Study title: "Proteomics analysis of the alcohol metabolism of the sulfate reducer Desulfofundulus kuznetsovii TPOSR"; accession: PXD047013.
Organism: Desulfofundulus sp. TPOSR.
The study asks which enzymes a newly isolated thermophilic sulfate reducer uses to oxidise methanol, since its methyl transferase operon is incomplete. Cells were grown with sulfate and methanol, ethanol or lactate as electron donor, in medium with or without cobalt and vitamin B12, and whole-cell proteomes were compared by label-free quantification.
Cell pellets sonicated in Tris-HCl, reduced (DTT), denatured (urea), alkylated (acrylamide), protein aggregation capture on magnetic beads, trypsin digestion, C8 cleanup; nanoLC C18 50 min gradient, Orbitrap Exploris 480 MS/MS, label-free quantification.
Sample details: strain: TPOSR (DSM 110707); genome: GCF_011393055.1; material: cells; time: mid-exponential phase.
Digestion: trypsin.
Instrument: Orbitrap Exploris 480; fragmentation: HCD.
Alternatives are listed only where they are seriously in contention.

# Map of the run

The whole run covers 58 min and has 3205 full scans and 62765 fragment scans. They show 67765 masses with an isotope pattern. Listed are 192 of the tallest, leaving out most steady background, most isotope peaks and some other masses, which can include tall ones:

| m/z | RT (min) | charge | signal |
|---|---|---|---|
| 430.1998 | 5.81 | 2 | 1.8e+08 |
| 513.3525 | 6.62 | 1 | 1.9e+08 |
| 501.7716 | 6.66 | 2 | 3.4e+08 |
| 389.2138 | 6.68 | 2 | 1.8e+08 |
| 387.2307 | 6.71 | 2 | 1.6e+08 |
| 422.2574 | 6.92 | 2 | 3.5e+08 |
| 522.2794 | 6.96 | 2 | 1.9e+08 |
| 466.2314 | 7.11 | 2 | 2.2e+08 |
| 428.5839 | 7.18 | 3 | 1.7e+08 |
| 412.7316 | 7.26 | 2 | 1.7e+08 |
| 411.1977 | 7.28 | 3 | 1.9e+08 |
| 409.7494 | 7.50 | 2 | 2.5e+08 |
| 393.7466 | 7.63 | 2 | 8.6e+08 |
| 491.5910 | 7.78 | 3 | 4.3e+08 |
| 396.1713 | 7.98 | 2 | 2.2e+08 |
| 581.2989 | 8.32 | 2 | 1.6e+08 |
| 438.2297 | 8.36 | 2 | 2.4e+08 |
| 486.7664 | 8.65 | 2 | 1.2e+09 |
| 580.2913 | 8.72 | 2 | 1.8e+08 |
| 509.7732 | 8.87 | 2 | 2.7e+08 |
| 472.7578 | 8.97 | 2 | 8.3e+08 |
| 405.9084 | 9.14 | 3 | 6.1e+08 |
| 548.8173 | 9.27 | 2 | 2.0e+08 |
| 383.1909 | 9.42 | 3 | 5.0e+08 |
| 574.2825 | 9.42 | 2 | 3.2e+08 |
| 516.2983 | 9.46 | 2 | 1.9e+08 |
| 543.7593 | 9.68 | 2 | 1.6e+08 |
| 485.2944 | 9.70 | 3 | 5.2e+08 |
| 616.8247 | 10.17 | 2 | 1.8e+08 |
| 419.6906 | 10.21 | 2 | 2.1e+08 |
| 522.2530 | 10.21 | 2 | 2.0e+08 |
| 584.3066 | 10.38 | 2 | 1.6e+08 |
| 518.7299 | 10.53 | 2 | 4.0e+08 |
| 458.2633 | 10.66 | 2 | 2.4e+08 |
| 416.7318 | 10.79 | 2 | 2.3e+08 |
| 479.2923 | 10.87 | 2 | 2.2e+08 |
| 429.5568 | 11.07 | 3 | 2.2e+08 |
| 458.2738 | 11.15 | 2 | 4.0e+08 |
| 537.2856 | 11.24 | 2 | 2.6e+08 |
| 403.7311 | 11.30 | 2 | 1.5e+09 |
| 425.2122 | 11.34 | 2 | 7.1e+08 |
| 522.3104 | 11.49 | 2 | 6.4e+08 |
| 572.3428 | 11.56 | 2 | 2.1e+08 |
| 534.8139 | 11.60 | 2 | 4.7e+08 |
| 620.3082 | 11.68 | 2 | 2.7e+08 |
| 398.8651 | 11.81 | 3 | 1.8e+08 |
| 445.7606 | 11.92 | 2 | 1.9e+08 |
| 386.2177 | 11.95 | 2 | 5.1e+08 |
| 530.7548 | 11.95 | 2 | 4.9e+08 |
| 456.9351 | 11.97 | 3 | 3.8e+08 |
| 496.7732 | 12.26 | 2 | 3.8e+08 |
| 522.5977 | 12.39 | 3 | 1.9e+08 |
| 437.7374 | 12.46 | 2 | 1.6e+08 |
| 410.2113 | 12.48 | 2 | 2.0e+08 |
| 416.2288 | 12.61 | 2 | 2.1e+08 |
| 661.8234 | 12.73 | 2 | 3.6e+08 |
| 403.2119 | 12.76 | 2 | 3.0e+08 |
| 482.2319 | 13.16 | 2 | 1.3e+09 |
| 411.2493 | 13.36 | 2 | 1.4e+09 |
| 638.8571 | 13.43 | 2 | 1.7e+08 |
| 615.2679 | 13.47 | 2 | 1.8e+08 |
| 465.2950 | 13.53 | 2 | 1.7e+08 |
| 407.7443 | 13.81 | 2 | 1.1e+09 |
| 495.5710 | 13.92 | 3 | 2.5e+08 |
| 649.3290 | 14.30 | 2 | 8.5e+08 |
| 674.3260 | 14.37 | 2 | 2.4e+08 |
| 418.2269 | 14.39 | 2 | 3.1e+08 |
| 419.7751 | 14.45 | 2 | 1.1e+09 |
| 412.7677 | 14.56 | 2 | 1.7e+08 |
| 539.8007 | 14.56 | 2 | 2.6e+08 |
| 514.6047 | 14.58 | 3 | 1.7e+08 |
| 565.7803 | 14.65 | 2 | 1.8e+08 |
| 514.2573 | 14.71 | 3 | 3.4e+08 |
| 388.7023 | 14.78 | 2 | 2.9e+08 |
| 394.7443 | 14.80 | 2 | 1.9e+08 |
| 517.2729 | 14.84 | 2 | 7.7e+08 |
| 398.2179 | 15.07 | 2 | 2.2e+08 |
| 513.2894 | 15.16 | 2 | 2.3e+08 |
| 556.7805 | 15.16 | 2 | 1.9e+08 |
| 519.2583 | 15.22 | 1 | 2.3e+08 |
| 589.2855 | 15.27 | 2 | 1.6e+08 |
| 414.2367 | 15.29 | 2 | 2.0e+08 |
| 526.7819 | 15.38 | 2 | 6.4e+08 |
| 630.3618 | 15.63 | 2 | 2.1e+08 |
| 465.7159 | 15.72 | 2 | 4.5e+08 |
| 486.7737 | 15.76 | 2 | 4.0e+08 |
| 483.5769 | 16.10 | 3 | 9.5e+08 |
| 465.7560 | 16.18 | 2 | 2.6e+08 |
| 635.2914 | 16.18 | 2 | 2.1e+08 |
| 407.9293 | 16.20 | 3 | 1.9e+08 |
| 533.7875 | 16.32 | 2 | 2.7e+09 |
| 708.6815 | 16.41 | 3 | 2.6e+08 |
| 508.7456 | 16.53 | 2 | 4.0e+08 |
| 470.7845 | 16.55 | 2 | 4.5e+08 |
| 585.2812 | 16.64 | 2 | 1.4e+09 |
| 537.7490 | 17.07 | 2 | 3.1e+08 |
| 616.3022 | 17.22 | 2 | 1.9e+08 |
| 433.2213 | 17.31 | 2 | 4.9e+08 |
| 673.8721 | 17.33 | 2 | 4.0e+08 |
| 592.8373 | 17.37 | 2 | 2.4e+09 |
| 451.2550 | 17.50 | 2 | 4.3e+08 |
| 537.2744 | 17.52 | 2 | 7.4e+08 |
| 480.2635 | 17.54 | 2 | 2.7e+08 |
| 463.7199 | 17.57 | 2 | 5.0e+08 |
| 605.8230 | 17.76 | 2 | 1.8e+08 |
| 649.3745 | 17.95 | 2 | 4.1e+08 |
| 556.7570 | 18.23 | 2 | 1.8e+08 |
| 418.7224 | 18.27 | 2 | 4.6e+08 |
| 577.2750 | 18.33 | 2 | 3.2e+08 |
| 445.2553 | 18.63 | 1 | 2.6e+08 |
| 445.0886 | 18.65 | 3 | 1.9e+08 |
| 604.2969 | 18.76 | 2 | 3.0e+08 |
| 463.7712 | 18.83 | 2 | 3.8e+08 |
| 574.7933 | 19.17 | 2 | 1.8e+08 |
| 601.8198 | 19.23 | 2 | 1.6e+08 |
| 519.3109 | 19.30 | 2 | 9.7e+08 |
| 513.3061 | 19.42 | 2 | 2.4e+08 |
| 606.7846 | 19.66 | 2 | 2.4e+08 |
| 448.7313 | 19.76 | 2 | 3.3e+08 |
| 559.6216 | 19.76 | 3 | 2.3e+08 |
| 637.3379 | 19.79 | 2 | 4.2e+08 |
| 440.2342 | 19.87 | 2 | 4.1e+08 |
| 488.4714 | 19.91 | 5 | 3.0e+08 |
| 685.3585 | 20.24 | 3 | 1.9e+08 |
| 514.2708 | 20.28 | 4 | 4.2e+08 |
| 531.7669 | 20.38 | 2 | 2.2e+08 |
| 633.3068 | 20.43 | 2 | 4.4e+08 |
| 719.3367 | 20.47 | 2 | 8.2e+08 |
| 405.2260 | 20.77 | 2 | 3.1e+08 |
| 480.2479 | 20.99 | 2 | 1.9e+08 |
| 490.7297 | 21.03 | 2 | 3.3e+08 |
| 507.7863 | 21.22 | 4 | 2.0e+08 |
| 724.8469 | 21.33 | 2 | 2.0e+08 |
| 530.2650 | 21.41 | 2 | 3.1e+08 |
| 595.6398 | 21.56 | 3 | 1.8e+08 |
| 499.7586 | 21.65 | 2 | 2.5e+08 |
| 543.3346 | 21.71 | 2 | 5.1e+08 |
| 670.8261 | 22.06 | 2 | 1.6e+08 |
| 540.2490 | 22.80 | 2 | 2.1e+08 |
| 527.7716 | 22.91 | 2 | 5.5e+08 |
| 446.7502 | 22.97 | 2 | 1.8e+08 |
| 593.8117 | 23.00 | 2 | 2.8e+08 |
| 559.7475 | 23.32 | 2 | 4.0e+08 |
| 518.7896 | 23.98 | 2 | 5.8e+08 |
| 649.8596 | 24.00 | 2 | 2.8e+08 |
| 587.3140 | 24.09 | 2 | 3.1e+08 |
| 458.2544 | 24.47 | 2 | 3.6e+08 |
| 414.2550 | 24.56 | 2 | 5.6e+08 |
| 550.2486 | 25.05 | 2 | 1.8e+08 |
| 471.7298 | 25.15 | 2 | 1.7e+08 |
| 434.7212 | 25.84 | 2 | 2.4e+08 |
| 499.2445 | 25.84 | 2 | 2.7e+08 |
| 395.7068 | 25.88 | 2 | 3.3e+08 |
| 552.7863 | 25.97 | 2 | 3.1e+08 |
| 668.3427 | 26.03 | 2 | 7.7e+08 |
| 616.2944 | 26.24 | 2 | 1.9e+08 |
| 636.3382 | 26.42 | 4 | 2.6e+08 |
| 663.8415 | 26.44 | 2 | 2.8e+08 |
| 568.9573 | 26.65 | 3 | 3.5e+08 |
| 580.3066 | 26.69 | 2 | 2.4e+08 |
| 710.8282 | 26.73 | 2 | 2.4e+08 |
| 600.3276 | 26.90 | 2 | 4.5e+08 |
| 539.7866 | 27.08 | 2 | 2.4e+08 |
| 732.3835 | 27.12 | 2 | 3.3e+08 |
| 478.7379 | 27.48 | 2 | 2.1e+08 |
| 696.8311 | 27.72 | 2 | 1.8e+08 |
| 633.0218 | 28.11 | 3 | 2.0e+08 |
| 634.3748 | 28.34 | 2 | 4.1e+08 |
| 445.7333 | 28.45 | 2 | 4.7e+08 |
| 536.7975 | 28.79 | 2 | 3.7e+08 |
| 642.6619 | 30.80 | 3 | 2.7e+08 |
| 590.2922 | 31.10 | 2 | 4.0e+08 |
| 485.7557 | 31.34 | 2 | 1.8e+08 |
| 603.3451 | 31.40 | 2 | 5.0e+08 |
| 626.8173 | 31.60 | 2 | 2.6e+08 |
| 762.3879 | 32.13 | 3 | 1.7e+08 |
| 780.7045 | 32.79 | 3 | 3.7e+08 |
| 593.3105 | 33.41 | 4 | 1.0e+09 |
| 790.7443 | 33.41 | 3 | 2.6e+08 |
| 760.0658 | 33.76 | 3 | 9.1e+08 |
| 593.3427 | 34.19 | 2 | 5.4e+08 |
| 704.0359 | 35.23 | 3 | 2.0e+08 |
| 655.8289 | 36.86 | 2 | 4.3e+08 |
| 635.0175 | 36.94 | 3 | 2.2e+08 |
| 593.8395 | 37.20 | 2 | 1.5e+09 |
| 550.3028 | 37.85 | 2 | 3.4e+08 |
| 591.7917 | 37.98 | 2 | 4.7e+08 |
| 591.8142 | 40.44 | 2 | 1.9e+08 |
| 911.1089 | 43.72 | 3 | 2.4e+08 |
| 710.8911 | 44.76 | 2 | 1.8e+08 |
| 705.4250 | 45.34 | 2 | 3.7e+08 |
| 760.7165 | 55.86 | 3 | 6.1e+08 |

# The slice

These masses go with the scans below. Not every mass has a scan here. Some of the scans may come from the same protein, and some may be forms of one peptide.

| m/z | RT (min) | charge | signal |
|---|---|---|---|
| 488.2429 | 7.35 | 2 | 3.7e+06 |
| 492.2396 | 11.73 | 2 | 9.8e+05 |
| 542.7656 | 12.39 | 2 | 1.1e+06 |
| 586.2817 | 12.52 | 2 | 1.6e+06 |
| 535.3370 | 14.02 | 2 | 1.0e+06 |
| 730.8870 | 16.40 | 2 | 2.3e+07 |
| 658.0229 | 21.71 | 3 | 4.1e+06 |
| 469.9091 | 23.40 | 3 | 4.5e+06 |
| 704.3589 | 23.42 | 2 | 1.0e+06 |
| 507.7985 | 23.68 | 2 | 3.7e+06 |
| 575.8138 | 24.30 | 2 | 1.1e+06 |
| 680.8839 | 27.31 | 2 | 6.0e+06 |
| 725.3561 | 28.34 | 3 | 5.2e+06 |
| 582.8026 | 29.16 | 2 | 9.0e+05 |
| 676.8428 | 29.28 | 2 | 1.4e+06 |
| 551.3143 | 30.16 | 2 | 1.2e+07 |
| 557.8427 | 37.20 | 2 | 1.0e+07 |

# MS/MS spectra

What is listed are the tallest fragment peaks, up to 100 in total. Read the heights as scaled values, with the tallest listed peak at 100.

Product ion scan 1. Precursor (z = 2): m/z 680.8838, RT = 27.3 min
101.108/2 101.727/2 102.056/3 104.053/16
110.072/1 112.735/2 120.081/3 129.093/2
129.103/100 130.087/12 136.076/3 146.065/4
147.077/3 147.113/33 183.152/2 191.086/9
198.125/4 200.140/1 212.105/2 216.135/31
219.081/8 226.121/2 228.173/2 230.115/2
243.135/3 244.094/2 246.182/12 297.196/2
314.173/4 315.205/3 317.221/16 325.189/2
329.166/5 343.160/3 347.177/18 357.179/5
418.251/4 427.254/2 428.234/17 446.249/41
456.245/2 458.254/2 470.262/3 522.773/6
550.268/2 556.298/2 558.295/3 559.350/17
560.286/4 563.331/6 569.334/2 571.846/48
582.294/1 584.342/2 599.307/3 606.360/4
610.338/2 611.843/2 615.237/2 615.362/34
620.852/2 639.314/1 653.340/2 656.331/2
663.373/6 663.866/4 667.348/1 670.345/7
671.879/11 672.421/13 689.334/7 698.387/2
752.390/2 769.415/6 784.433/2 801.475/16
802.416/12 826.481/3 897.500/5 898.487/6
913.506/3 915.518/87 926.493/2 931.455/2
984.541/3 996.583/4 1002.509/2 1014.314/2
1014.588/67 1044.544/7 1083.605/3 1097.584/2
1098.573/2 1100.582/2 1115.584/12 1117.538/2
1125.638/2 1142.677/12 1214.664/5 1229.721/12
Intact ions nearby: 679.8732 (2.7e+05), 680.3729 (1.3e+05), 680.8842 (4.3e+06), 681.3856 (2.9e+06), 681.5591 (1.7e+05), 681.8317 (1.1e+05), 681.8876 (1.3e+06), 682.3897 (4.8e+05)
Matched peaks:
  101.108 imm K
  102.056 imm E
  104.053 imm M
  129.103 y1-18
  130.087 y1-17
  147.113 y1
  191.086 a2
  198.125 int(SK-18)
  216.135 int(SK)
  219.081 b2
  228.173 y2-18
  243.135 int(EI)
  244.094 int(NE)
  246.182 y2
  297.196 int(SKV-18)
  314.173 int(LEA)
  315.205 int(SKV)
  317.221 y3
  329.166 b3-18
  347.177 b3
  357.179 int(NEI)
  418.251 a4
  427.254 int(ILEA)
  428.234 b4-18
  446.249 b4
  456.245 int(VNEI)
  458.254 b8^2
  470.262 int(NEIL)
  522.773 b9^2
  558.295 b10^2
  559.350 y5
  560.286 b5
  563.331 y10-17^2
  571.846 y10^2
  606.360 y11-18^2
  615.362 y11^2
  671.879 precursor-18^2
  689.334 b6
  801.475 y7
  802.416 b7
  897.500 b8-18
  915.518 y8
  996.583 y9-18
  1014.588 y9
  1044.544 b9
  1115.584 b10
  1142.677 y10
  1214.664 b11
  1229.721 y11
Putative IDs:
1. MSKVNEILEAVK, probability 0.99
Source protein: Large ribosomal subunit protein bL12 (rplL, A0A1M6LZB9, Desulfofundulus thermosubterraneus)

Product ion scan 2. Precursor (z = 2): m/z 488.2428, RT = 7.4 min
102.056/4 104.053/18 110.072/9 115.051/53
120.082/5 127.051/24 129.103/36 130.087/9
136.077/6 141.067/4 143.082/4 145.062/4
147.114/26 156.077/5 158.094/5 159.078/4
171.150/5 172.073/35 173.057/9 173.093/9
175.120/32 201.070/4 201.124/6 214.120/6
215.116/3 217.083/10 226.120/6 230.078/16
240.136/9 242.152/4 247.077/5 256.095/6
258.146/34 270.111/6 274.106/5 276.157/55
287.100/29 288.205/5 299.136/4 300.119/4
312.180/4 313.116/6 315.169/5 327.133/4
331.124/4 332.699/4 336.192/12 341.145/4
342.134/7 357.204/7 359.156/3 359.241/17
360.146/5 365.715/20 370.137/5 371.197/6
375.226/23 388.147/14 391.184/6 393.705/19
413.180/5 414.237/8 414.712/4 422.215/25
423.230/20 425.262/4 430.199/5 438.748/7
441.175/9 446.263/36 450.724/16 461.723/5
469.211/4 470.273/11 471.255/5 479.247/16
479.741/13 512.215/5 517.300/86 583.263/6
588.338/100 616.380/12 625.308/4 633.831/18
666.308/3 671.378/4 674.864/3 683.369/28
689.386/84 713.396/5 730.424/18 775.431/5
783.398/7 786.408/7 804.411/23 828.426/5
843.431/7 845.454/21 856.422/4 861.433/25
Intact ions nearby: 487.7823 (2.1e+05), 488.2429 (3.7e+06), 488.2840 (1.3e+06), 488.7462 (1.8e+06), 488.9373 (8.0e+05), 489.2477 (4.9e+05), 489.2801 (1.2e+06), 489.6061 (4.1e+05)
Matched peaks:
  102.056 imm E
  115.051 b2
  129.103 y1-18
  130.087 y1-17
  143.082 int(AA)
  145.062 int(GD-28)
  147.114 y1
  172.073 b3
  173.057 int(GD)
  173.093 int(TA)
  214.120 int(AAA)
  217.083 int(DT)
  230.078 int(GGD)
  242.152 int(AAV)
  256.095 int(GDT-18)
  258.146 y2-18
  274.106 int(GDT)
  276.157 y2
  287.100 b4
  315.169 int(TAAA)
  331.124 int(GGDT)
  336.192 y7-18^2
  359.156 int(DTAA)
  370.137 b5-18
  371.197 int(AAVE)
  375.226 y3
  388.147 b5
  393.705 y8-18^2
  422.215 y9-18^2
  441.175 b6-18
  446.263 y4
  450.724 y10-18^2
  512.215 b7-18
  517.300 y5
  588.338 y6
  671.378 y7-18
  689.386 y7
  786.408 y8-18
  804.411 y8
  843.431 y9-18
  861.433 y9
Putative IDs:
1. GGGDTAAAVEK, probability 0.99
Source protein: Phosphoglycerate kinase (pgk, A0A1M6C497, Desulfofundulus thermosubterraneus)

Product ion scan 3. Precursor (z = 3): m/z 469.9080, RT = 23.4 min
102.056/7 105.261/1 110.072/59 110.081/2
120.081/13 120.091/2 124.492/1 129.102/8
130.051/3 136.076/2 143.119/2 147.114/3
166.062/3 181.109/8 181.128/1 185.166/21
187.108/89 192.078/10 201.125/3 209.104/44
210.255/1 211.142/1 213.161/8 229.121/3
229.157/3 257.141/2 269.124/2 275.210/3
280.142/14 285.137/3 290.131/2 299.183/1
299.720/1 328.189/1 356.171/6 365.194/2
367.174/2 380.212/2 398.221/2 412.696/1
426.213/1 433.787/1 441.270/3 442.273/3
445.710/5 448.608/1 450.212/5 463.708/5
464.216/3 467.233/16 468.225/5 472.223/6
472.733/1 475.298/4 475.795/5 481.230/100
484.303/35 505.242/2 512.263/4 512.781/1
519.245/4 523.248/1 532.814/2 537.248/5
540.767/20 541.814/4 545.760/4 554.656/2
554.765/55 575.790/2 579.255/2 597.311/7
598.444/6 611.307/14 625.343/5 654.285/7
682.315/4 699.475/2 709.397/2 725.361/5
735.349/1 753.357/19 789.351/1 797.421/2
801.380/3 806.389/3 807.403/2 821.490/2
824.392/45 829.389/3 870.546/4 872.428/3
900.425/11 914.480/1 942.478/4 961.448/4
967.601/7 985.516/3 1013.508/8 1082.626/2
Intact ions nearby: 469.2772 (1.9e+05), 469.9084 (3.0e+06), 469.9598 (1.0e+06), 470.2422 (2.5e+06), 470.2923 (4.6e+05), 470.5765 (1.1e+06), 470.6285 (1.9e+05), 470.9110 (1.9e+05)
Matched peaks:
  102.056 imm E
  110.072 imm H
  120.081 imm F
  181.109 a2
  187.108 y2
  209.104 b2
  257.141 int(HF-28)
  280.142 b3
  285.137 int(HF)
  290.131 b6-18^2
  356.171 int(AHF)
  365.194 int(GVAH)
  367.174 b4
  398.221 int(HFL)
  412.696 b9^2
  450.212 b5-18
  468.225 b5
  472.223 b10-18^2
  481.230 b10^2
  512.263 y10-18^2
  545.760 b11-18^2
  554.765 b11^2
  579.255 b6-18
  611.307 b12^2
  654.285 b7
  725.361 a8
  735.349 b8-18
  753.357 b8
  806.389 b9-18
  824.392 b9
  961.448 b10
Putative IDs:
1. AHASTEGVAHFLPA, probability 0.99
Source protein: Phosphoglycerate kinase (pgk, A0A1M6C497, Desulfofundulus thermosubterraneus)

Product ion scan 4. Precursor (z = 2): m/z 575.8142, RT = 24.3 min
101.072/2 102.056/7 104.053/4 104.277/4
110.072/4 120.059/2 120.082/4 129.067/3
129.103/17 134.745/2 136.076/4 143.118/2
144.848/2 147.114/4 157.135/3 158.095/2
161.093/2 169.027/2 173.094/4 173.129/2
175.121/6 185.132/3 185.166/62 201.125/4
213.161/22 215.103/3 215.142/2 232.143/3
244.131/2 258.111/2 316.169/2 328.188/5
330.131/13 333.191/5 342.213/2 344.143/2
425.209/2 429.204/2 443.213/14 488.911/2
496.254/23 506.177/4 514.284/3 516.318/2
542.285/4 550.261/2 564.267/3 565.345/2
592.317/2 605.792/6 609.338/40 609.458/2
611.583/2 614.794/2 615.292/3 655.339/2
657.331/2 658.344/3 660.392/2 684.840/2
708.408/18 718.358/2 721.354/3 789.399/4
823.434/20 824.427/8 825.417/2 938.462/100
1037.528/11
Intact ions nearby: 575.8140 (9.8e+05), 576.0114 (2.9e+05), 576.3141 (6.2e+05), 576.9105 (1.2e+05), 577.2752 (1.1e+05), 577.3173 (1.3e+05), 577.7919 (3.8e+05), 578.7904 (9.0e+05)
Matched peaks:
  136.076 imm Y
  158.095 y1-17
  175.121 y1
  185.166 a2
  213.161 b2
  215.103 int(VD)
  232.143 y2
  328.188 b3
  330.131 int(VDD)
  333.191 y3
  425.209 b4-18
  443.213 b4
  496.254 y4
  542.285 b5
  592.317 y5-17
  609.338 y5
  708.408 y6
  823.434 y7
  938.462 y8
  1037.528 y9
Putative IDs:
1. LVDDVIYTGR, probability 0.99
Source protein: Bifunctional protein PyrR (pyrR, A0A1M6BTN6, Desulfofundulus thermosubterraneus)

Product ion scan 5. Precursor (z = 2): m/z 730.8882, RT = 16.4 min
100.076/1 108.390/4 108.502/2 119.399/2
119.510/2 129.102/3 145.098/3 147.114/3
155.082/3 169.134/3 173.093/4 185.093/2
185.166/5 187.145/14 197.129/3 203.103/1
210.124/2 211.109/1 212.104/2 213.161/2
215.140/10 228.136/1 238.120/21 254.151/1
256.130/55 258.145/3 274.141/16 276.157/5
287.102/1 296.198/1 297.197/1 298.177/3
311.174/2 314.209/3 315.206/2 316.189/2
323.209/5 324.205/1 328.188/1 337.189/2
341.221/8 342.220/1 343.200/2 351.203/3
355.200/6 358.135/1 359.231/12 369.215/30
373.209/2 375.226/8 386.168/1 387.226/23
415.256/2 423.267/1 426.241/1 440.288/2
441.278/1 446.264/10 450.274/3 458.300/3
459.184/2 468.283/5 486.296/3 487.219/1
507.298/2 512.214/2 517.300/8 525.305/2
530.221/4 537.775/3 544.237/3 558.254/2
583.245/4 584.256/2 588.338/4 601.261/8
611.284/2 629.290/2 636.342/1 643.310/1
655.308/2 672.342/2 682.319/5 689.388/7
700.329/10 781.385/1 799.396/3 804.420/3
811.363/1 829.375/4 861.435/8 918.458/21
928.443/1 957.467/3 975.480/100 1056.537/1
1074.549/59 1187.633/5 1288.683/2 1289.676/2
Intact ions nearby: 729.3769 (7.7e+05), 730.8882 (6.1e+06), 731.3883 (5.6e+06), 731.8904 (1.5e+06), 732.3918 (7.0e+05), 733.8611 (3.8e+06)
Against scan 2, the neutral mass is about 485.29 Da heavier. Recurring here: scan 2's y2, y3, y4, y5, y6, y7, y8 and y9.
Matched peaks:
  129.102 y1-18
  145.098 a2
  147.114 y1
  155.082 b2-18
  173.093 b2
  185.093 int(TT-18)
  185.166 int(IV-28)
  187.145 int(TI-28)
  197.129 int(TI-18)
  203.103 int(TT)
  213.161 int(IV)
  215.140 int(TI)
  256.130 b3-18
  258.145 y2-18
  274.141 b3
  276.157 y2
  287.102 int(GGGD)
  296.198 int(TIV-18)
  298.177 int(TTI-18)
  314.209 int(TIV)
  316.189 int(TTI)
  359.231 a4
  369.215 b4-18
  375.226 y3
  387.226 b4
  415.256 int(TTIV)
  446.264 y4
  458.300 a5
  468.283 b5-18
  486.296 b5
  517.300 y5
  525.305 b6-18
  537.775 y12^2
  588.338 y6
  689.388 y7
  804.420 y8
  861.435 y9
  918.458 y10
  957.467 y11-18
  975.480 y11
  1056.537 y12-18
  1074.549 y12
  1187.633 y13
  1288.683 y14
  1289.676 y14 iso1
Putative IDs:
1. ATTIVGGGDTAAAVEK, probability 0.99
Source protein: Phosphoglycerate kinase (pgk, A0A1M6C497, Desulfofundulus thermosubterraneus)

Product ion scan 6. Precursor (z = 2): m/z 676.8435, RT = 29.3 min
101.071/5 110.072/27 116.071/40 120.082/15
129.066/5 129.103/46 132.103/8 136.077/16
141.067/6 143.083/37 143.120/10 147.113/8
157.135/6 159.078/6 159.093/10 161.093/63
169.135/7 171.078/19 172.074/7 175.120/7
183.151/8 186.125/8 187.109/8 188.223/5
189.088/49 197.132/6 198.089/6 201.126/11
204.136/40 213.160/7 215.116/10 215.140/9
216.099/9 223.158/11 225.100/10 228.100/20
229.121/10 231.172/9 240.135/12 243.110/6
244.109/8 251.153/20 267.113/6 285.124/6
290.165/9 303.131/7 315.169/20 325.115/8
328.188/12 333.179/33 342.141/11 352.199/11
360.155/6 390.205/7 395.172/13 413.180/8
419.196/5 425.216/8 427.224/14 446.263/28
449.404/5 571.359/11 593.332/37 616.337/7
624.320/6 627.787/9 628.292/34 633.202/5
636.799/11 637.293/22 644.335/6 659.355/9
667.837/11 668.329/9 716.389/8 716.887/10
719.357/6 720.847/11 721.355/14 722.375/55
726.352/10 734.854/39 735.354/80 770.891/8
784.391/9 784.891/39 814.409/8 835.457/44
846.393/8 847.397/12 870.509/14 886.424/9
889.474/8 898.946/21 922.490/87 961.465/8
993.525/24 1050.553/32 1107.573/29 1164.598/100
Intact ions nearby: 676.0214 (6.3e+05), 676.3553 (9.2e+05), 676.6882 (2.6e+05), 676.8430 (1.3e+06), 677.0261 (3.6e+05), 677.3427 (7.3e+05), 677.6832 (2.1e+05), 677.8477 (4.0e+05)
Matched peaks:
  101.071 int(GA-28)
  120.082 imm F
  129.066 int(GA)
  129.103 y1-18
  141.067 int(TG-18)
  147.113 y1
  159.078 int(TG)
  161.093 a2
  171.078 b2-18
  172.074 int(GGG)
  186.125 y2-18
  187.109 y2-17
  189.088 b2
  198.089 int(TGG-18)
  201.126 int(SL)
  204.136 y2
  216.099 int(TGG)
  228.100 b3-18
  243.110 int(GGGA)
  285.124 b4-18
  303.131 b4
  315.169 y3-18
  333.179 y3
  342.141 b5-18
  360.155 b5
  390.205 int(LEF)
  413.180 b6-18
  446.263 y4
  593.332 y5
  624.320 y13-18^2
  667.837 precursor-18^2
  668.329 precursor-17^2
  722.375 y6
  835.457 y7
  922.490 y8
  993.525 y9
  1050.553 y10
  1107.573 y11
  1164.598 y12
Putative IDs:
1. STGGGASLEFLEGK, probability 0.99
Source protein: Phosphoglycerate kinase (pgk, A0A1M6C497, Desulfofundulus thermosubterraneus)

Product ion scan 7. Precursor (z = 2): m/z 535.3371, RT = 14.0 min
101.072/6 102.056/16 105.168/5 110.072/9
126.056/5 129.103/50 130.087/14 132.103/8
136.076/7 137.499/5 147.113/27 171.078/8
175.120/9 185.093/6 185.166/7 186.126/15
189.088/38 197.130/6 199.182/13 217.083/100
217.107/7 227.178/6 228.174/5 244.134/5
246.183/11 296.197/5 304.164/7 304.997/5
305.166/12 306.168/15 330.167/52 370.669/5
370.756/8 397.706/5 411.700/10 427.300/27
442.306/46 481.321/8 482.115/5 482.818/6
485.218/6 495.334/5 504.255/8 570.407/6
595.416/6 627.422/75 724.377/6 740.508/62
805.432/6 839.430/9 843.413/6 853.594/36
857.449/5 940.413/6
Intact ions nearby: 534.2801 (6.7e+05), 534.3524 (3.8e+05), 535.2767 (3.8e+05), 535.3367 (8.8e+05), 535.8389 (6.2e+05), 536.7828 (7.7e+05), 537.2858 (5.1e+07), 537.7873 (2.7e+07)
Matched peaks:
  102.056 imm E
  129.103 y1-18
  130.087 y1-17
  147.113 y1
  186.126 int(GK)
  189.088 a2
  197.130 int(PV)
  199.182 int(LL-28)
  217.083 b2
  227.178 int(LL)
  228.174 y2-18
  246.183 y2
  296.197 int(PVV)
  330.167 b3
  370.756 y7^2
  427.300 y8^2
  442.306 y4
  482.818 y9-18^2
  570.407 y5
  627.422 y6
  740.508 y7
  853.594 y8
Putative IDs:
1. SELLGKPVVK, probability 0.99
Source protein: Phosphoglycerate kinase (pgk, A0A1M6C497, Desulfofundulus thermosubterraneus)

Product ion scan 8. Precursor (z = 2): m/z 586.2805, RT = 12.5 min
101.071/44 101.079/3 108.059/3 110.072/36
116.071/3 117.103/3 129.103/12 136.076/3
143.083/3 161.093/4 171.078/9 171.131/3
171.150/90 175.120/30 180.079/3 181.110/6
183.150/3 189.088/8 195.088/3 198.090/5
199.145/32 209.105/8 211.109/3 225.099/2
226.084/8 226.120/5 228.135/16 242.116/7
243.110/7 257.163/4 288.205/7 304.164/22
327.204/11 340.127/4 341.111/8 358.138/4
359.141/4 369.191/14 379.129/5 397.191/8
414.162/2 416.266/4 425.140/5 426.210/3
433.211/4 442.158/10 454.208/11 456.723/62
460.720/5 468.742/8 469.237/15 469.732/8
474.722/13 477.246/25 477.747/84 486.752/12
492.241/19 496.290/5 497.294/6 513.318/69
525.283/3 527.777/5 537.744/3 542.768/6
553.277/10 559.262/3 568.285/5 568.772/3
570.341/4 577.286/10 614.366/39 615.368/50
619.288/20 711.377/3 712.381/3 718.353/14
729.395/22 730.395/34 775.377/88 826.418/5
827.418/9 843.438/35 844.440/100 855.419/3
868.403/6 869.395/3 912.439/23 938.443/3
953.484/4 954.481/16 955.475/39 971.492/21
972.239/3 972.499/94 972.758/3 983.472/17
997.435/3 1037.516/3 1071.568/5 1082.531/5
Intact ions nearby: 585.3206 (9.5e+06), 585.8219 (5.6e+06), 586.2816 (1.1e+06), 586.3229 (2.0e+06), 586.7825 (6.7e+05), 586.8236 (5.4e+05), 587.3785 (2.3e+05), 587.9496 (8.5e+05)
Matched peaks:
  110.072 imm H
  161.093 a2
  171.078 b2-18
  175.120 y1
  189.088 b2
  242.116 b3-18
  304.164 y2
  369.191 a4
  397.191 b4
  426.210 a5
  433.211 y3
  454.208 b5
  456.723 y7^2
  492.241 y8^2
  525.283 a6
  542.768 y9^2
  553.277 b6
  619.288 y4
  718.353 y5
  775.377 y6
  868.403 b8
  912.439 y7
  983.472 y8
  997.435 b9
Putative IDs:
1. STAHGVWEER, probability 0.99
Source protein: Methylene-tetrahydrofolate reductase C terminal (SAMN02745219_00965, A0A1M6DLW0, Desulfofundulus thermosubterraneus)

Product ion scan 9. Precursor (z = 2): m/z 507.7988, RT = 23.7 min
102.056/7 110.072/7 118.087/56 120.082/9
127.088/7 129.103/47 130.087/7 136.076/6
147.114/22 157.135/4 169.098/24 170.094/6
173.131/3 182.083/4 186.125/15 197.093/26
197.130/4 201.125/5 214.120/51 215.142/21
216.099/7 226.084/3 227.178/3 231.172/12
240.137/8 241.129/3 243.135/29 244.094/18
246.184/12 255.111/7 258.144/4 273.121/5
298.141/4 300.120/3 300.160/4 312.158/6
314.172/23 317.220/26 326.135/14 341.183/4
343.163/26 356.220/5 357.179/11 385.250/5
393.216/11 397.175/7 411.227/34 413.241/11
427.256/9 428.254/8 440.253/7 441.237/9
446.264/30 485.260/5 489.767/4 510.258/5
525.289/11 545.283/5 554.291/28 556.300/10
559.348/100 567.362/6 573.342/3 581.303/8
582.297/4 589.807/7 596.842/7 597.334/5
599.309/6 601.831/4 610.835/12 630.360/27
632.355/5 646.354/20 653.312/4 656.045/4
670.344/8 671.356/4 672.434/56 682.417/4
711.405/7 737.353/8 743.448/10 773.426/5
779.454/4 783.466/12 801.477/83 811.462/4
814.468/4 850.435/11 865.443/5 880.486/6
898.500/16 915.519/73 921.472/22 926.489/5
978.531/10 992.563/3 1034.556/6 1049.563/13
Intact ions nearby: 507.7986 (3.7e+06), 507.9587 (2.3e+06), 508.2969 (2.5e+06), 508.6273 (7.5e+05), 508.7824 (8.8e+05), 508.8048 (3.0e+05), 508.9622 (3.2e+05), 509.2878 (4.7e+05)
Compared with scan 1, the neutral mass is about 346.17 Da lighter. Recurring here: scan 1's y1, y2, y3, y5, y7 and y8. Shifted by that mass: scan 1's b5 to 214.120 (b2 here), b6 to 343.163 (b3 here).
Matched peaks:
  102.056 imm E
  129.103 y1-18
  130.087 y1-17
  147.114 y1
  186.125 a2
  197.093 b2-17
  214.120 b2
  215.142 int(EI-28)
  216.099 int(NE-28)
  226.084 int(NE-18)
  227.178 int(IL)
  243.135 int(EI)
  244.094 int(NE)
  246.184 y2
  314.172 int(LEA)
  317.220 y3
  326.135 b3-17
  343.163 b3
  356.220 int(EIL)
  357.179 int(NEI)
  413.241 int(LEAV)
  427.256 int(ILEA)
  428.254 y4-18
  446.264 y4
  485.260 int(EILE)
  559.348 y5
  672.434 y6
  783.466 y7-18
  801.477 y7
  898.500 y8-17
  915.519 y8
Putative IDs:
1. VNEILEAVK, probability 0.99
Source protein: Large ribosomal subunit protein bL12 (rplL, A0A1M6LZB9, Desulfofundulus thermosubterraneus)

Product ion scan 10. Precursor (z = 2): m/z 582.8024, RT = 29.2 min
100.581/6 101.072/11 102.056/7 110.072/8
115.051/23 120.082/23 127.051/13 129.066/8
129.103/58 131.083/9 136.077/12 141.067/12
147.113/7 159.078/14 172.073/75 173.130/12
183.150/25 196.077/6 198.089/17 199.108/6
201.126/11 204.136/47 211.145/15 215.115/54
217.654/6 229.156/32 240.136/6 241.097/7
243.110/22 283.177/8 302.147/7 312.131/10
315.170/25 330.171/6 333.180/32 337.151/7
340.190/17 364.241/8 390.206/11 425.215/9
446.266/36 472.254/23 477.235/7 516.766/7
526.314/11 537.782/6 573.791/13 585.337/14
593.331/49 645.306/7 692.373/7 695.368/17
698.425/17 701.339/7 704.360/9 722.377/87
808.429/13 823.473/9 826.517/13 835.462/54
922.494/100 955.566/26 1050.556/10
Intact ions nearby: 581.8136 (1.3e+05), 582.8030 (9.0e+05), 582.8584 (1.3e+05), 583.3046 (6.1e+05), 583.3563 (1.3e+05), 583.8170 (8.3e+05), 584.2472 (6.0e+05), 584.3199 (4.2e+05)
Compared with scan 6, the neutral mass is about 188.08 Da lighter. The peaks in common include that scan's y2, y3, y4, y5, y6, y7, y8 and y10. Shifted by that mass: that scan's b4 to 115.051 (b2 here), b5 to 172.073 (b3 here).
Matched peaks:
  101.072 int(GA-28)
  102.056 imm E
  115.051 b2
  120.082 imm F
  129.066 int(GA)
  129.103 y1-18
  131.083 int(AS-28)
  141.067 int(AS-18)
  147.113 y1
  159.078 int(AS)
  172.073 b3
  173.130 int(SL-28)
  201.126 int(SL)
  204.136 y2
  215.115 a4
  243.110 b4
  312.131 b5-18
  315.170 y3-18
  330.171 int(SLE)
  333.180 y3
  390.206 int(LEF)
  425.215 b6-18
  446.266 y4
  477.235 int(SLEF)
  573.791 precursor-18^2
  593.331 y5
  704.360 y6-18
  722.377 y6
  835.462 y7
  922.494 y8
  1050.556 y10
Putative IDs:
1. GGGASLEFLEGK, probability 0.99
Source protein: Phosphoglycerate kinase (pgk, A0A1M6C497, Desulfofundulus thermosubterraneus)

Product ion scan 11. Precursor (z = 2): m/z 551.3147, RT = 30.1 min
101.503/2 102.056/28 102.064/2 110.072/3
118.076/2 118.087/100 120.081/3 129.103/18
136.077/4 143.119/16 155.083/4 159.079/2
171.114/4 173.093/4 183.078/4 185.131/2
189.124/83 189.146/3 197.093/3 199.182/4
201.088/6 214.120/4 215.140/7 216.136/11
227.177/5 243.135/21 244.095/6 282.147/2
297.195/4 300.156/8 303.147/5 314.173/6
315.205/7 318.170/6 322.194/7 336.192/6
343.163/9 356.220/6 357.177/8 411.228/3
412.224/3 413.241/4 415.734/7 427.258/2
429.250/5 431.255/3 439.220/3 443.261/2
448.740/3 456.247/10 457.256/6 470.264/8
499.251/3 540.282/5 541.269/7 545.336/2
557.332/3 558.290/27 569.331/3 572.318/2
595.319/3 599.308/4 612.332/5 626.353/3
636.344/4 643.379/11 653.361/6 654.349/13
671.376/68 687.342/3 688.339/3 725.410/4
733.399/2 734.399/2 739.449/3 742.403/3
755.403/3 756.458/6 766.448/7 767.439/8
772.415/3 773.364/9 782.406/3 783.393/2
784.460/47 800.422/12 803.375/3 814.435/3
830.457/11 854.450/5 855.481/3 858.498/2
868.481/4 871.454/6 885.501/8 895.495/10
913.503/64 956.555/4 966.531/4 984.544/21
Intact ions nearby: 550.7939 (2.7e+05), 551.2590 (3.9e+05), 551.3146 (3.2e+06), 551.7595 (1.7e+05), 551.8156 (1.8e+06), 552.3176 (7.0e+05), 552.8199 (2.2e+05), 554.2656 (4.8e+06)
Matched peaks:
  102.056 imm E
  118.087 y1
  171.114 y2-18
  173.093 int(EA-28)
  183.078 int(EA-18)
  189.124 y2
  199.182 int(IL-28)
  201.088 int(EA)
  214.120 int(VN)
  215.140 int(EI-28)
  216.136 b2
  227.177 int(IL)
  243.135 int(EI)
  244.095 int(NE)
  297.195 b3-18
  300.156 y3-18
  314.173 int(LEA)
  315.205 b3
  318.170 y3
  336.192 b6^2
  343.163 int(VNE)
  356.220 int(EIL)
  357.177 int(NEI)
  412.224 b4-17
  413.241 y4-18
  427.258 int(ILEA)
  429.250 b4
  431.255 y4
  448.740 b8-17^2
  456.247 int(VNEI)
  457.256 b8^2
  470.264 int(NEIL)
  540.282 b5-18
  541.269 b5-17
  558.290 b5
  643.379 a6
  653.361 b6-18
  654.349 b6-17
  671.376 b6
  766.448 b7-18
  767.439 b7-17
  784.460 b7
  868.481 y8-18
  895.495 b8-18
  913.503 b8
  966.531 b9-18
  984.544 b9
Putative IDs:
1. SKVNEILEAV, probability 0.99
Source protein: Large ribosomal subunit protein bL12 (rplL, A0A1M6LZB9, Desulfofundulus thermosubterraneus)

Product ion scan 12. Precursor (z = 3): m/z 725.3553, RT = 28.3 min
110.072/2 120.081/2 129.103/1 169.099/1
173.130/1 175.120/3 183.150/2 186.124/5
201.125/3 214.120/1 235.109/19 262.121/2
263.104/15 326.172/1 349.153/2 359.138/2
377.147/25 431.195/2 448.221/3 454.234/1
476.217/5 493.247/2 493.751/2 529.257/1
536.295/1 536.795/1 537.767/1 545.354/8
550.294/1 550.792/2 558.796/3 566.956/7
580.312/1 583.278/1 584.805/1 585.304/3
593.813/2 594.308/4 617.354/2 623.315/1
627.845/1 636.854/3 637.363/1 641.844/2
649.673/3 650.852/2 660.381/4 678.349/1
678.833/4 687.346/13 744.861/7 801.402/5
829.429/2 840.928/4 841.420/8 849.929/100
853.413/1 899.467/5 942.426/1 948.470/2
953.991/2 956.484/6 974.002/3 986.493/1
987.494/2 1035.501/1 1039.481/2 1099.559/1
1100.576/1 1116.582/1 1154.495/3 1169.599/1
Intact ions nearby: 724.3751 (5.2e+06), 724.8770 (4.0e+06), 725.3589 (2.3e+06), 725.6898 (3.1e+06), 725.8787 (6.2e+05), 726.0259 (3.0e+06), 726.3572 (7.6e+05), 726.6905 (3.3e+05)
Matched peaks:
  120.081 imm F
  175.120 y1
  186.124 int(NV-28)
  214.120 int(NV)
  235.109 a2
  262.121 int(FN)
  263.104 b2
  326.172 int(PLD)
  349.153 a3
  359.138 b3-18
  377.147 b3
  448.221 a4
  454.234 int(PLDQ)
  476.217 b4
  545.354 y4
  558.796 y10^2
  583.278 int(PLDQE)
  623.315 y11^2
  660.381 y5
  678.833 y12-17^2
  687.346 y12^2
  744.861 y13^2
  801.402 y14^2
  829.429 y7-17
  840.928 y15-18^2
  841.420 y15-17^2
  849.929 y15^2
  899.467 y16^2
  956.484 y17^2
  1099.559 y10-17
  1116.582 y10
Putative IDs:
1. DFNVPLDQEGNVADDTRIR, probability 0.99
Source protein: Phosphoglycerate kinase (pgk, A0A1M6C497, Desulfofundulus thermosubterraneus)

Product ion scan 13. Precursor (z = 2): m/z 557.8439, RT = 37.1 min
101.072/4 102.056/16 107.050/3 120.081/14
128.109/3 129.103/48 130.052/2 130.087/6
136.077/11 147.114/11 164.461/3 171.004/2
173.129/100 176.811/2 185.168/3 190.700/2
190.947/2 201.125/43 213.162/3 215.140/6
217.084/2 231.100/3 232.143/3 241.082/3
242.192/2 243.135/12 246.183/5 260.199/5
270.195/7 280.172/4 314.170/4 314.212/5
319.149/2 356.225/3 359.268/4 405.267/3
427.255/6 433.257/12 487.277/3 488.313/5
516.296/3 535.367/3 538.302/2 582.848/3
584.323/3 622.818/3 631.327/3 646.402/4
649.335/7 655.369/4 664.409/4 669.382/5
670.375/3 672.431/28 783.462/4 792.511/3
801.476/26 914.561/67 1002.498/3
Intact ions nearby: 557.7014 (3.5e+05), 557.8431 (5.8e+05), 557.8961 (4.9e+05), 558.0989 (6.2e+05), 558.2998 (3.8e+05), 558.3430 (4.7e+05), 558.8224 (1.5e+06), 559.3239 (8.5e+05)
Matched peaks:
  102.056 imm E
  129.103 y1-18
  130.087 y1-17
  147.114 y1
  173.129 a2
  185.168 int(VL-28)
  201.125 b2
  213.162 int(VL)
  215.140 int(LE-28)
  243.135 int(LE)
  246.183 y2
  314.170 int(ELA)
  314.212 b3
  359.268 y3
  427.255 int(LELA)
  488.313 y4
  672.431 y6
  783.462 y7-18
  801.476 y7
  914.561 y8
Putative IDs:
1. TVLELAELVK, probability 0.99
Source protein: Large ribosomal subunit protein bL12 (rplL, A0A1M6LZB9, Desulfofundulus thermosubterraneus)

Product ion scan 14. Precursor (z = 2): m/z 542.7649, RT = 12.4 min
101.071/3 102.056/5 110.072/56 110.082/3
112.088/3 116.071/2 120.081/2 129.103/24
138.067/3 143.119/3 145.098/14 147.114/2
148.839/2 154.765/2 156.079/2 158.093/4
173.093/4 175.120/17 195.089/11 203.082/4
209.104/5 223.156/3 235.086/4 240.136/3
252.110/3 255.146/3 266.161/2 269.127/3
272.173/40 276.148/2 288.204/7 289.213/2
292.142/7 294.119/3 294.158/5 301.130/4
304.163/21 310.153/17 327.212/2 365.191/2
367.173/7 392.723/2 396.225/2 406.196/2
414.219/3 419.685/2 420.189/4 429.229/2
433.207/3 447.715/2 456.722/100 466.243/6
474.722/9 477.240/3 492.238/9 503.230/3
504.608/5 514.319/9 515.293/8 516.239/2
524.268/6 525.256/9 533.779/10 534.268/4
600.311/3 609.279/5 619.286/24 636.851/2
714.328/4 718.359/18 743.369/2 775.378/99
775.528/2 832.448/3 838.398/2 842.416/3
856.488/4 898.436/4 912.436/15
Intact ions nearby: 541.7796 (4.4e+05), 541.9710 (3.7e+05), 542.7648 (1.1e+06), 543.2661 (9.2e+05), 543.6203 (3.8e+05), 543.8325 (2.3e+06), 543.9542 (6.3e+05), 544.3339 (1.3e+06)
Relative to scan 8, this peptide measures about 87.03 Da lighter. Recurring here: scan 8's y2, y3, y4, y5, y6, y7, y7^2 and y8^2. Shifted by that mass: scan 8's b4 to 310.153 (b3 here), b5 to 367.173 (b4 here), b6 to 466.243 (b5 here).
Matched peaks:
  102.056 imm E
  110.072 imm H
  112.088 imm R-17
  145.098 a2
  158.093 y1-17
  173.093 b2
  175.120 y1
  195.089 int(HG)
  209.104 int(AH)
  292.142 b3-18
  294.158 int(HGV)
  304.163 y2
  310.153 b3
  367.173 b4
  433.207 y3
  447.715 y7-18^2
  456.722 y7^2
  466.243 b5
  492.238 y8^2
  619.286 y4
  718.359 y5
  775.378 y6
  912.436 y7
Putative IDs:
1. TAHGVWEER, probability 0.99
Source protein: Methylene-tetrahydrofolate reductase C terminal (SAMN02745219_00965, A0A1M6DLW0, Desulfofundulus thermosubterraneus)

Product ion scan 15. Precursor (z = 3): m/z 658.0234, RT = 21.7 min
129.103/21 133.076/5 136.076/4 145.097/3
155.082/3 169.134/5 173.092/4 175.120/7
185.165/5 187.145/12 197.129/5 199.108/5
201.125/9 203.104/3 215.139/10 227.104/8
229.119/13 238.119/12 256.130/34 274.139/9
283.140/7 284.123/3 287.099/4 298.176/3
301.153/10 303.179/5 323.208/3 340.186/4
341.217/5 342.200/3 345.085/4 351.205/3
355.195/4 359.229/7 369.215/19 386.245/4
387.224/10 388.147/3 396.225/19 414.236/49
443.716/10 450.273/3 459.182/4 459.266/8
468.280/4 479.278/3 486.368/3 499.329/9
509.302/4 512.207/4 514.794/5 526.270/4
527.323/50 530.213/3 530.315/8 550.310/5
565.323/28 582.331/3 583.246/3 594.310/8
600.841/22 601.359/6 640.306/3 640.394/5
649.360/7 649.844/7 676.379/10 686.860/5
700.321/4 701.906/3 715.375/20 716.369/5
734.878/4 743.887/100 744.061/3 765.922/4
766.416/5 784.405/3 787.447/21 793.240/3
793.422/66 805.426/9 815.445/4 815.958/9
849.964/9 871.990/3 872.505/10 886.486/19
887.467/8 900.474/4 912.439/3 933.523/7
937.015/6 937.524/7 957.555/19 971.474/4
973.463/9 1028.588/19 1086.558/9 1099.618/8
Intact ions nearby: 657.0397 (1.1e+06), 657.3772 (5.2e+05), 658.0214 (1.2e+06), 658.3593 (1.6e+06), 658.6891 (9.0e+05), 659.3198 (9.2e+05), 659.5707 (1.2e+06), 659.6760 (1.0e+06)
Against scan 5, this peptide measures about 511.29 Da heavier. Recurring here: that scan's b2, b3 and b4. Moved by the same mass, divided by the ion's charge: that scan's y2 to 787.447 (y8 here), y4 to 957.555 (y10 here), y5 to 1028.588 (y11 here), y6 to 1099.618 (y12 here), y12^2 to 793.422 (y18^2 here).
Matched peaks:
  145.097 a2
  155.082 b2-18
  173.092 b2
  175.120 y1
  187.145 int(TI-28)
  197.129 int(TI-18)
  201.125 int(VE-28)
  203.104 int(TT)
  215.139 int(TI)
  229.119 int(VE)
  256.130 b3-18
  274.139 b3
  287.099 int(GGGD)
  303.179 y3
  359.229 a4
  369.215 b4-18
  387.224 b4
  459.266 y5
  468.280 b5-18
  479.278 y10^2
  514.794 y11^2
  550.310 y12^2
  582.331 b7-18
  600.841 y13^2
  649.844 y14-17^2
  686.860 y15^2
  715.375 y16^2
  734.878 y17-18^2
  743.887 y17^2
  784.405 y18-18^2
  787.447 y8
  793.422 y18^2
  849.964 y19^2
  900.474 y20^2
  957.555 y10
  1028.588 y11
  1086.558 b13
  1099.618 y12
Putative IDs:
1. ATTIVGGGDTAAAVEKAGVAGR, probability 0.99
Source protein: Phosphoglycerate kinase (pgk, A0A1M6C497, Desulfofundulus thermosubterraneus)

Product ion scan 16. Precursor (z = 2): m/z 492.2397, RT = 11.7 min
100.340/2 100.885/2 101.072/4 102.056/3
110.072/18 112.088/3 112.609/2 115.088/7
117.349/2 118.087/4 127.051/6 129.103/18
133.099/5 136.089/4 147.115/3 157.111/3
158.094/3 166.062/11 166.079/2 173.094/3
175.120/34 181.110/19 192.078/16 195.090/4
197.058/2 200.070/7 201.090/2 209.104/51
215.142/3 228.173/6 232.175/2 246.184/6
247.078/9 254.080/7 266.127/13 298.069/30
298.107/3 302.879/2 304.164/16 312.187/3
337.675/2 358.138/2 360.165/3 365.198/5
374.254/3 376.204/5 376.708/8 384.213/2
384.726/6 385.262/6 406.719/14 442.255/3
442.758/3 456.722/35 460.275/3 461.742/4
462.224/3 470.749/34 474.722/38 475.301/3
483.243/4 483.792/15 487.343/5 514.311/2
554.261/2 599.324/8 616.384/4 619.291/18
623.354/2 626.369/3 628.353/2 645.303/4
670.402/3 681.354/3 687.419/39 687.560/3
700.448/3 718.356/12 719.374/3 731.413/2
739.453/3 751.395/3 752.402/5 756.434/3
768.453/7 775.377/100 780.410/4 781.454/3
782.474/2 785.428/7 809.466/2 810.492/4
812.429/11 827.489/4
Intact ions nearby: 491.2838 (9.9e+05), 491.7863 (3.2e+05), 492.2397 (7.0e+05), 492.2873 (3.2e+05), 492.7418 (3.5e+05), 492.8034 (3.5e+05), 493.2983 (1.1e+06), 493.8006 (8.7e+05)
Compared with scan 14, this peptide measures about 101.05 Da lighter. Shared peaks include scan 14's y1, y2, y4, y5, y6 and y7^2. Moved by the same mass: that scan's b3 to 209.104 (b2 here), b4 to 266.127 (b3 here), b5 to 365.198 (b4 here).
Matched peaks:
  102.056 imm E
  110.072 imm H
  112.088 imm R-17
  157.111 y1-18
  158.094 y1-17
  175.120 y1
  181.110 a2
  209.104 b2
  266.127 b3
  304.164 y2
  365.198 b4
  456.722 y7^2
  483.243 precursor-18^2
  619.291 y4
  718.356 y5
  775.377 y6
Putative IDs:
1. AHGVWEER, probability 0.99
Source protein: Methylene-tetrahydrofolate reductase C terminal (SAMN02745219_00965, A0A1M6DLW0, Desulfofundulus thermosubterraneus)

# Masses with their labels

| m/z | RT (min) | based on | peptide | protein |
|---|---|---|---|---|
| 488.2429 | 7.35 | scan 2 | GGGDTAAAVEK | pgk |
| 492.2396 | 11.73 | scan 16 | AHGVWEER | Methylene-tetrahydrofolate reductase C terminal (A0A1M6DLW0) |
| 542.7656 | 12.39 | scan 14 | TAHGVWEER | Methylene-tetrahydrofolate reductase C terminal (A0A1M6DLW0) |
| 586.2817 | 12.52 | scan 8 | STAHGVWEER | Methylene-tetrahydrofolate reductase C terminal (A0A1M6DLW0) |
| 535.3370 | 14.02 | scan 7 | SELLGKPVVK | pgk |
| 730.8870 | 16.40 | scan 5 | ATTIVGGGDTAAAVEK | pgk |
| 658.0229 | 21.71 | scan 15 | ATTIVGGGDTAAAVEKAGVAGR | pgk |
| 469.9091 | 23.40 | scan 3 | AHASTEGVAHFLPA | pgk |
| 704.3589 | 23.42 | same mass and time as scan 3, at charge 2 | AHASTEGVAHFLPA | pgk |
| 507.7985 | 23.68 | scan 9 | VNEILEAVK | rplL |
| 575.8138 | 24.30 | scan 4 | LVDDVIYTGR | pyrR |
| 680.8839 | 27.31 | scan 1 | MSKVNEILEAVK | rplL |
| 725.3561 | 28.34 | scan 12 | DFNVPLDQEGNVADDTRIR | pgk |
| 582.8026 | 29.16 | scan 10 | GGGASLEFLEGK | pgk |
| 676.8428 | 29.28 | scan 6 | STGGGASLEFLEGK | pgk |
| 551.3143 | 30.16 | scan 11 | SKVNEILEAV | rplL |
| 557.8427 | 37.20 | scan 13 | TVLELAELVK | rplL |

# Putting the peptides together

- Scans 1, 9, 11 and 13: 4 peptides of Large ribosomal subunit protein bL12 (rplL, A0A1M6LZB9, Desulfofundulus thermosubterraneus). These scans cover residues 1-12 and 15-24 of its 128 residues.
- Scans 2, 3, 5, 6, 7, 10, 12 and 15: 8 peptides of Phosphoglycerate kinase (pgk, A0A1M6C497, Desulfofundulus thermosubterraneus). These scans cover residues 20-38, 81-90, 152-165, 343-364 and 369-382 of its 395 residues.
- Scans 8, 14 and 16: 3 peptides of Methylene-tetrahydrofolate reductase C terminal (SAMN02745219_00965, A0A1M6DLW0, Desulfofundulus thermosubterraneus). These scans cover residues 122-131 of its 223 residues.